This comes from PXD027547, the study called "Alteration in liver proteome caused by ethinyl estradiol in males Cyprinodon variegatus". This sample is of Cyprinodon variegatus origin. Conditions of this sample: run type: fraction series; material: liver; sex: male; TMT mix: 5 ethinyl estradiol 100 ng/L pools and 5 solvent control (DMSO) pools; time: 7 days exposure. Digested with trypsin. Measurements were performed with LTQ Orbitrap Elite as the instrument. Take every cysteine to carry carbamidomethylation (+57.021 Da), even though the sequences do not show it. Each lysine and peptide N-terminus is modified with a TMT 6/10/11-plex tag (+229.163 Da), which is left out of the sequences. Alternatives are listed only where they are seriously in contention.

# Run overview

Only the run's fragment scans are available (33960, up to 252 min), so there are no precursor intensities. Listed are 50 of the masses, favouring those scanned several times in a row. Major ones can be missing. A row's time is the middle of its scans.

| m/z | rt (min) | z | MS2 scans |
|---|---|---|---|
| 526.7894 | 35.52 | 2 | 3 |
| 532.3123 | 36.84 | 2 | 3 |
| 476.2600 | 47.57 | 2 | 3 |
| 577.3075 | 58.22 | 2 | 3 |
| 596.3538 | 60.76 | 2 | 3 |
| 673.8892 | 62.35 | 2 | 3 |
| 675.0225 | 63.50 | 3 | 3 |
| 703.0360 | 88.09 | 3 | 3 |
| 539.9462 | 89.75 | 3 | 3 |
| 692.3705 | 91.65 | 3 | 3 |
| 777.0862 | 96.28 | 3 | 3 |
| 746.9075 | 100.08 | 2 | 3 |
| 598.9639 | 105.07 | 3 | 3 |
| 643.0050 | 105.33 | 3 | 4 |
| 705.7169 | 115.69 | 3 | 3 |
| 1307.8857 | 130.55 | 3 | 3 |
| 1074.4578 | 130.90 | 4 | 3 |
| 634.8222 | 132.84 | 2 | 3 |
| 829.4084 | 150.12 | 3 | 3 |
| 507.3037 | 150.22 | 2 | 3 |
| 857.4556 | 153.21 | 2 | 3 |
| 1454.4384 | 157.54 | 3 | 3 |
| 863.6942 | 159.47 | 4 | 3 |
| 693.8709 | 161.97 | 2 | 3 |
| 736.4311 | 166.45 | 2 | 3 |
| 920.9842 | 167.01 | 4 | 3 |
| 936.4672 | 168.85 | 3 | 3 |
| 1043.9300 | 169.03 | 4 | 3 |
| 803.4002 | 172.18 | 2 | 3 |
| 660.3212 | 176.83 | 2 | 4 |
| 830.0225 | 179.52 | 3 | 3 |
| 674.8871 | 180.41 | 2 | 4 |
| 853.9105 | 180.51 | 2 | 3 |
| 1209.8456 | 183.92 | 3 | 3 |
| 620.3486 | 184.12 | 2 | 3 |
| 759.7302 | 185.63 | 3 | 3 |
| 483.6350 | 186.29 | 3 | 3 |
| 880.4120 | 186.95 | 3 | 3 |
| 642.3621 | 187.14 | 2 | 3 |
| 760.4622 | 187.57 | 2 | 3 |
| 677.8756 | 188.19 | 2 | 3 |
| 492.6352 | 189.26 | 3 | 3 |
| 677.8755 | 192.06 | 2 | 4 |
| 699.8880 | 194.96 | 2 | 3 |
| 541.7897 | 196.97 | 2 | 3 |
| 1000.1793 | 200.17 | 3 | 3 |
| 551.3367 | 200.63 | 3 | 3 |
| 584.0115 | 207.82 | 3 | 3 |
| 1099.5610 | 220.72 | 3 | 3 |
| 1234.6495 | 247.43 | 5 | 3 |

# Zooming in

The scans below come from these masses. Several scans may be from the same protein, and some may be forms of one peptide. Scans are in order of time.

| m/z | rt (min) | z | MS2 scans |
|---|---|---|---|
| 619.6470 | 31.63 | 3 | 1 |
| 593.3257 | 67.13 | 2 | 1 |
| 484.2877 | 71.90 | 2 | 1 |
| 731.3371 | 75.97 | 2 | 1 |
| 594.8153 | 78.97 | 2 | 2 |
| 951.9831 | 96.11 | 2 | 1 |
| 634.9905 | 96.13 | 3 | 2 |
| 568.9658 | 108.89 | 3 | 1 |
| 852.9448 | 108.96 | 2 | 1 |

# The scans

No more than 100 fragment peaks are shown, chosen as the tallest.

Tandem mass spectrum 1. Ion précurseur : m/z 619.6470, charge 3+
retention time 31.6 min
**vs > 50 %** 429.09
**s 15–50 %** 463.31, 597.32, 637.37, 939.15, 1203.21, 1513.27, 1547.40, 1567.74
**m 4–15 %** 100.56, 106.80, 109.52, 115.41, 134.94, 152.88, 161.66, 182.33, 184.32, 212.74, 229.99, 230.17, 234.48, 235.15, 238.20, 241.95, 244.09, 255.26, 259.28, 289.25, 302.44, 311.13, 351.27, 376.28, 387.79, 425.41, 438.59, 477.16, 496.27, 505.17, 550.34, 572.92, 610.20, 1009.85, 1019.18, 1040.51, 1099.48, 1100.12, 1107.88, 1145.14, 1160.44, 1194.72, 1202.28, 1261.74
Candidate peptides:
1) EHTTSSSSSSSSSK 0.90
From: CWC15 spliceosome associated protein homolog (A0A3Q2D1E1)
Fragment assignments: 230.17 cleaved tag; 376.28 y(1); 463.31 y(2); 496.27 b(2); 550.34 y(3); 597.32 b(3); 637.37 y(4)

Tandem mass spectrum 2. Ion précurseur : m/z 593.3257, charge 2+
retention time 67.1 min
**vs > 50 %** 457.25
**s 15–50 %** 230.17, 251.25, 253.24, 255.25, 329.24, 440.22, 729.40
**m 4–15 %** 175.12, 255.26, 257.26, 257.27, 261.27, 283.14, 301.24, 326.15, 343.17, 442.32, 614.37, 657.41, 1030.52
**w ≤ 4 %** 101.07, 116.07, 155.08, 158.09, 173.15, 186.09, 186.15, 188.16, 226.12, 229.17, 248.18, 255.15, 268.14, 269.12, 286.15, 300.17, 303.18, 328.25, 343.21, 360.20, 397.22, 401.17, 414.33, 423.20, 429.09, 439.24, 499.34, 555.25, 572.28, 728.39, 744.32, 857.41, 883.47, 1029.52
Candidate peptides:
1) VIGDDPGQR 0.99
From: D-glutamate cyclase (A0A3Q2EJY0)
Fragment assignments: 101.07 imm. Q; 155.08 internal PG; 158.09 y(1)-NH3; 175.12 y(1); 186.09 internal GQ; 230.17 cleaved tag; 283.14 internal PGQ; 286.15 y(2)-NH3; 301.24 a(1); 303.18 y(2); 329.24 b(1); 343.17 y(3)-NH3; 360.20 y(3); 401.17 internal IGDD; 414.33 a(2); 439.24 y(4)-H2O; 440.22 y(4)-NH3; 442.32 b(2); 457.25 y(4); 499.34 b(3); 555.25 y(5)-NH3; 572.28 y(5); 614.37 b(4); 729.40 b(5); 744.32 y(7); 857.41 y(8); 883.47 b(7)

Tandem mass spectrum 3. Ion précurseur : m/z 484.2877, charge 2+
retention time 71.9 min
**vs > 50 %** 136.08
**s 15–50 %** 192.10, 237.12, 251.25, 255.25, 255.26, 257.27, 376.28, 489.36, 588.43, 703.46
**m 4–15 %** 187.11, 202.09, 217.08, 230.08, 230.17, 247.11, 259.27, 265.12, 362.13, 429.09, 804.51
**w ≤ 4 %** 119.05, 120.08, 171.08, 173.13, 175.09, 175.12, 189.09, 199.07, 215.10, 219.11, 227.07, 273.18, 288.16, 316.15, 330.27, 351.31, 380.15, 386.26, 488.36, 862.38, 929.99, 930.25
Candidate peptides: unidentified

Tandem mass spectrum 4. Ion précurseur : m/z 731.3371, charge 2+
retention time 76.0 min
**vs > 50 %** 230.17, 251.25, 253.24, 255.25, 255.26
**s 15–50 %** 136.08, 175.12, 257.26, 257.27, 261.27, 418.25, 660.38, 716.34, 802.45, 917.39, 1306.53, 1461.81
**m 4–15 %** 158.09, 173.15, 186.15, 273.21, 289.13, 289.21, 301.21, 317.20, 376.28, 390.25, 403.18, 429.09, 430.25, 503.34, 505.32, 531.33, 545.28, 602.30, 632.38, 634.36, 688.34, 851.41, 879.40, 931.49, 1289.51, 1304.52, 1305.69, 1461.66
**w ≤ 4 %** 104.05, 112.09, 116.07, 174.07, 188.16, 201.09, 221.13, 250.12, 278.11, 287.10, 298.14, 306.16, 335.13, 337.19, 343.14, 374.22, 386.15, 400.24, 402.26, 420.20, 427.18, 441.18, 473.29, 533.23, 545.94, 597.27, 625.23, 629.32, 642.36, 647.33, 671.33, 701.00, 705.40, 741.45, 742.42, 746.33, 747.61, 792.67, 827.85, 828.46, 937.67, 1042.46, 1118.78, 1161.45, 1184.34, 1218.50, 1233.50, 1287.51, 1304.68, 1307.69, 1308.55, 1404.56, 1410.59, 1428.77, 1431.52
Candidate peptides:
1) AEDGNYYNMR 0.99
From: D-glutamate cyclase (A0A3Q2EJY0)
Fragment assignments: 104.05 imm. M; 112.09 imm. R-NH3; 136.08 imm. Y; 158.09 y(1)-NH3; 175.12 y(1); 230.17 cleaved tag; 273.21 a(1); 289.13 y(2)-NH3; 301.21 b(1); 306.16 y(2); 402.26 a(2); 403.18 y(3)-NH3; 420.20 y(3); 430.25 b(2); 545.28 b(3); 602.30 b(4); 688.34 a(5); 716.34 b(5); 746.33 y(5); 851.41 a(6); 879.40 b(6); 917.39 y(7); 1042.46 b(7); 1161.45 y(9); 1461.66 p
Apparently also in the isolation window: STLEPAEEK, 2+, precursor 731.42. Ions: 376.28 y(1); 418.25 b(2); 505.32 y(2); 531.33 b(3); 634.36 y(3); 660.38 b(4); 705.40 y(4); 802.45 y(5); 828.46 b(6)

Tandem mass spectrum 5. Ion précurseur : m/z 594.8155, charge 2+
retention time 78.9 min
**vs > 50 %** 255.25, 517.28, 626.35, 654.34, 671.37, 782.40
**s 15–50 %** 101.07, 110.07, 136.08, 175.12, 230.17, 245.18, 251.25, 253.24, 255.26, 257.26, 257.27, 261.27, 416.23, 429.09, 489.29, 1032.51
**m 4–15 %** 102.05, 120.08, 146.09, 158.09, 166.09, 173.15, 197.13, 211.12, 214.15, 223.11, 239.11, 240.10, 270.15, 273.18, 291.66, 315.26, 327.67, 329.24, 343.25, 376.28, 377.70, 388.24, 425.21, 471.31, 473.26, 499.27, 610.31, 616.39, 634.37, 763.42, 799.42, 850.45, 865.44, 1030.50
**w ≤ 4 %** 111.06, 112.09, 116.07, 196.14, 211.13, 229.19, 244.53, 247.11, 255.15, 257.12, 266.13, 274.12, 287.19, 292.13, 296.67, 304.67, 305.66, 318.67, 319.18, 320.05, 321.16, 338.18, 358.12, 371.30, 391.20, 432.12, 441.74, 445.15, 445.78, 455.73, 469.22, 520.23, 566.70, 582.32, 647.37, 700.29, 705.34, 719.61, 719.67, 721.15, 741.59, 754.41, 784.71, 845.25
Candidate peptides:
1) IQYESYR isolated at M+1 0.75
From: Probable ATP-dependent RNA helicase DDX46 (A0A3Q2DJ62), if the peptide is right
Fragment assignments: 101.07 imm. Q; 102.05 imm. E; 112.09 imm. R-NH3; 136.08 imm. Y; 158.09 y(1)-NH3; 175.12 y(1); 230.17 cleaved tag; 315.26 a(1); 321.16 y(2)-NH3; 338.18 y(2); 343.25 b(1); 425.21 y(3); 471.31 b(2); 634.37 b(3); 700.29 y(5)-NH3; 763.42 b(4); 850.45 b(5)

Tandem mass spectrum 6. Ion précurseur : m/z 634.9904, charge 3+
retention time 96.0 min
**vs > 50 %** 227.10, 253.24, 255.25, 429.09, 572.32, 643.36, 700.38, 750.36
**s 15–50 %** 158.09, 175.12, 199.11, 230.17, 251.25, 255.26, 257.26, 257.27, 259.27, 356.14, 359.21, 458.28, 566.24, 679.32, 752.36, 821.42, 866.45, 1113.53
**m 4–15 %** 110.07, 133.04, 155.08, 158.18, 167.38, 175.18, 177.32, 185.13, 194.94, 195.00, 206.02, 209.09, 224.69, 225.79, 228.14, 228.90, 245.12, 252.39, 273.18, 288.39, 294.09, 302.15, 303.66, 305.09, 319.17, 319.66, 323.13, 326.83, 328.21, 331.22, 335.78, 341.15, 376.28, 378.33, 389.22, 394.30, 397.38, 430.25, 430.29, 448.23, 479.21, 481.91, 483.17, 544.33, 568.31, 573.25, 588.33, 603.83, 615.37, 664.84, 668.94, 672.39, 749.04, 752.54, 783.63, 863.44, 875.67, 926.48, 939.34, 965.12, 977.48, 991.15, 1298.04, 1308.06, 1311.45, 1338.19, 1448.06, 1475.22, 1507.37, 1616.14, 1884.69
Candidate peptides:
1) EVNAGPENLAISCGSR 0.99
From: Dolichyl-phosphate beta-glucosyltransferase (A0A3Q2DZY3)
Fragment assignments: 133.04 imm. C(cam); 158.09 y(1)-NH3; 175.12 y(1); 230.17 cleaved tag; 245.12 y(2)-NH3; 302.15 y(3)-NH3; 305.09 internal SCG; 319.17 y(3); 323.13 internal PEN-H2O; 331.22 a(1); 341.15 internal PEN; 359.21 b(1); 430.29 a(2); 458.28 b(2); 479.21 y(4); 544.33 a(3); 566.24 y(5); 572.32 b(3); 615.37 a(4); 643.36 b(4); 672.39 a(5); 679.32 y(6); 700.38 b(5); 750.36 y(7); 863.44 y(8); 926.48 b(7); 977.48 y(9)

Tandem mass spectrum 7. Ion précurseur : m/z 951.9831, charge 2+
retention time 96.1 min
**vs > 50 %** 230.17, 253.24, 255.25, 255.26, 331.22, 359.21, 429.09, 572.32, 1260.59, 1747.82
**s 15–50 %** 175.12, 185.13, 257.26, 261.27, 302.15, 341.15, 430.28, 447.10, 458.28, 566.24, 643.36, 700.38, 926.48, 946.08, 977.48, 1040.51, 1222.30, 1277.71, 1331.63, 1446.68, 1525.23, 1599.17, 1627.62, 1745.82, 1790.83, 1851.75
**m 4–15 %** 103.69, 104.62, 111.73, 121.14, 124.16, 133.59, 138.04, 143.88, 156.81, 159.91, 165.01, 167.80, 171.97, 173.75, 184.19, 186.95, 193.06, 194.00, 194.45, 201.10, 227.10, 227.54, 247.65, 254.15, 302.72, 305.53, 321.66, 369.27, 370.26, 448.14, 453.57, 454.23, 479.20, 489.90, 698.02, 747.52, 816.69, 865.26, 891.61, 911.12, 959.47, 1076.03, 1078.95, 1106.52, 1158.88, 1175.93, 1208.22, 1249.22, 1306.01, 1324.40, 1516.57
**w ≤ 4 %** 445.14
The same neutral mass as scan 6, at another charge and at about the same time. Recurring here: scan 6's b(3), b(4), b(5), b(7), y(1), y(4), y(5) and y(9).
Candidate peptides:
1) EVNAGPENLAISCGSR 0.99
From: Dolichyl-phosphate beta-glucosyltransferase (A0A3Q2DZY3)
Fragment assignments: 175.12 y(1); 230.17 cleaved tag; 302.15 y(3)-NH3; 331.22 a(1); 341.15 internal PEN; 359.21 b(1); 430.28 a(2); 454.23 internal PENL; 458.28 b(2); 479.20 y(4); 566.24 y(5); 572.32 b(3); 643.36 b(4); 700.38 b(5); 926.48 b(7); 959.47 y(9)-H2O; 977.48 y(9); 1040.51 b(8); 1106.52 y(10); 1260.59 y(12); 1331.63 y(13)

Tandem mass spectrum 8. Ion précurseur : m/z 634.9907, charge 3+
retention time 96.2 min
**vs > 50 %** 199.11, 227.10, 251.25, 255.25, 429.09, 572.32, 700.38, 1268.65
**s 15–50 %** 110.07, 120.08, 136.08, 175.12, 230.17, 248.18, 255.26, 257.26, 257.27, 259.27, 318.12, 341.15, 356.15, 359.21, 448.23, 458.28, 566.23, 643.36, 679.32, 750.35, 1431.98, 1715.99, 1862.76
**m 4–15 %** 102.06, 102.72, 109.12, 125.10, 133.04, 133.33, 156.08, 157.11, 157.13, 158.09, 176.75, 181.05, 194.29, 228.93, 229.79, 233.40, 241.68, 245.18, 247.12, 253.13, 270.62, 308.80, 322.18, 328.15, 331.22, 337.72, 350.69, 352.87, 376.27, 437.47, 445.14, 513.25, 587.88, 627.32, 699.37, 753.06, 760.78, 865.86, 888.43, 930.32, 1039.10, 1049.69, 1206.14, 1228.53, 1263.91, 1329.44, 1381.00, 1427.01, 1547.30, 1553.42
The same precursor as scan 6 and at about the same time. Recurring here: that scan's b(2), b(3), b(4), b(5), y(1), y(5), y(6) and y(7).
Candidate peptides:
1) EVNAGPENLAISCGSR 0.99
From: Dolichyl-phosphate beta-glucosyltransferase (A0A3Q2DZY3)
Fragment assignments: 102.06 imm. E; 133.04 imm. C(cam); 157.11 y(1)-H2O; 158.09 y(1)-NH3; 175.12 y(1); 230.17 cleaved tag; 331.22 a(1); 341.15 internal PEN; 359.21 b(1); 458.28 b(2); 566.23 y(5); 572.32 b(3); 643.36 b(4); 679.32 y(6); 700.38 b(5); 750.35 y(7)

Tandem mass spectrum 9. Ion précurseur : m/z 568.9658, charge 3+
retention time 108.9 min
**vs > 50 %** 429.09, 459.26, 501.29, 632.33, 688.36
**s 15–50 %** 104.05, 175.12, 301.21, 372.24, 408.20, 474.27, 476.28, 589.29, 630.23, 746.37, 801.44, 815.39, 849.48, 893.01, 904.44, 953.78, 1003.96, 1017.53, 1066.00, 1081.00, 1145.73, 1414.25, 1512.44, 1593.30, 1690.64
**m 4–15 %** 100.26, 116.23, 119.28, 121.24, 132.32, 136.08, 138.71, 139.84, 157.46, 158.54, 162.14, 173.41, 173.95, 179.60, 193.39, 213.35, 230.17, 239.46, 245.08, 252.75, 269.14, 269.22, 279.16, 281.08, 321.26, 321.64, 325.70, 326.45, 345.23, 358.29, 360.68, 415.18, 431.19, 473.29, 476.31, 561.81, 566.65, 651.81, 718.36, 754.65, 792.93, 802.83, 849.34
Candidate peptides:
1) ATEMNGALVDEAVR 0.99
From: D-glutamate cyclase (A0A3Q2EJY0)
Fragment assignments: 104.05 imm. M; 175.12 y(1); 230.17 cleaved tag; 301.21 b(1); 345.23 y(3); 415.18 internal VDEA; 474.27 y(4); 589.29 y(5); 688.36 y(6); 801.44 y(7); 815.39 b(6)-H2O; 904.44 b(7); 1017.53 b(8)

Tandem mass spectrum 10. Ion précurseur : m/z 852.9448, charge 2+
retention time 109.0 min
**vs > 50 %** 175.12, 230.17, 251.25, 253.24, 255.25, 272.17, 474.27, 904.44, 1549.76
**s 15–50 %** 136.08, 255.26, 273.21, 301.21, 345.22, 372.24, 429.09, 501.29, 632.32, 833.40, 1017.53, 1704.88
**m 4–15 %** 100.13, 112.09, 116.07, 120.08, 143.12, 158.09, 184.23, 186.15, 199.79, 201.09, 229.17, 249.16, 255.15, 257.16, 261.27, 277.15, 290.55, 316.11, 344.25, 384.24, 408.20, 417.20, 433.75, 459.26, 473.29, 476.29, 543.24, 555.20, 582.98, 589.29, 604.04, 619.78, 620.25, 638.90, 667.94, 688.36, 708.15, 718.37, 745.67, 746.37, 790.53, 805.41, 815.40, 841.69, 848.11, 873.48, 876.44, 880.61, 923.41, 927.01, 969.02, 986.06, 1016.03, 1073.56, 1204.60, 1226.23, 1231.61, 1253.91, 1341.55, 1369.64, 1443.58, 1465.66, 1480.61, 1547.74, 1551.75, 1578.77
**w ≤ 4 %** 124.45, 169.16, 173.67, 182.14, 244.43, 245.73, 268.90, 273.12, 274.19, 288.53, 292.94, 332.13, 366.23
The same neutral mass as scan 9, in a different charge state and at about the same time. The peaks in common include that scan's b(1), b(7), b(8), y(1), y(3), y(4), y(5) and y(6).
Candidate peptides:
1) ATEMNGALVDEAVR 0.99
From: D-glutamate cyclase (A0A3Q2EJY0)
Fragment assignments: 112.09 imm. R-NH3; 158.09 y(1)-NH3; 175.12 y(1); 230.17 cleaved tag; 257.16 y(2)-NH3; 273.21 a(1); 274.19 y(2); 301.21 b(1); 316.11 internal DEA; 345.22 y(3); 384.24 b(2)-H2O; 474.27 y(4); 589.29 y(5); 688.36 y(6); 805.41 a(6); 815.40 b(6)-H2O; 833.40 b(6); 876.44 a(7); 904.44 b(7); 1017.53 b(8); 1231.61 b(10); 1704.88 p

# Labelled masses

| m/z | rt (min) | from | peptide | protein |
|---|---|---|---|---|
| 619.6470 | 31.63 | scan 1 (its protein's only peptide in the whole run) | EHTTSSSSSSSSSK | CWC15 spliceosome associated protein homolog (A0A3Q2D1E1) (rests on one peptide) |
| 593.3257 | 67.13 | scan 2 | VIGDDPGQR | D-glutamate cyclase (A0A3Q2EJY0) |
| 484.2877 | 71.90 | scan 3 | not assigned | - |
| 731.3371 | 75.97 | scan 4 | AEDGNYYNMR | D-glutamate cyclase (A0A3Q2EJY0) |
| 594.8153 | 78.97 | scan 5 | IQYESYR isolated at M+1 (uncertain) | Probable ATP-dependent RNA helicase DDX46 (A0A3Q2DJ62), if the peptide is right |
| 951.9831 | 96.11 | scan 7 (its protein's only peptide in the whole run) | EVNAGPENLAISCGSR | Dolichyl-phosphate beta-glucosyltransferase (A0A3Q2DZY3) (rests on one peptide) |
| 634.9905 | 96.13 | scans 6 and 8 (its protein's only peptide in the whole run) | EVNAGPENLAISCGSR | Dolichyl-phosphate beta-glucosyltransferase (A0A3Q2DZY3) (rests on one peptide) |
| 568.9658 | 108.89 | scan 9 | ATEMNGALVDEAVR | D-glutamate cyclase (A0A3Q2EJY0) |
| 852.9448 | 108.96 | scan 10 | ATEMNGALVDEAVR | D-glutamate cyclase (A0A3Q2EJY0) |

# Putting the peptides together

- Scans 2, 4, 9 and 10: 3 peptides of D-glutamate cyclase (A0A3Q2EJY0). These scans cover residues 297-305, 375-388 and 436-445 of its 623 residues.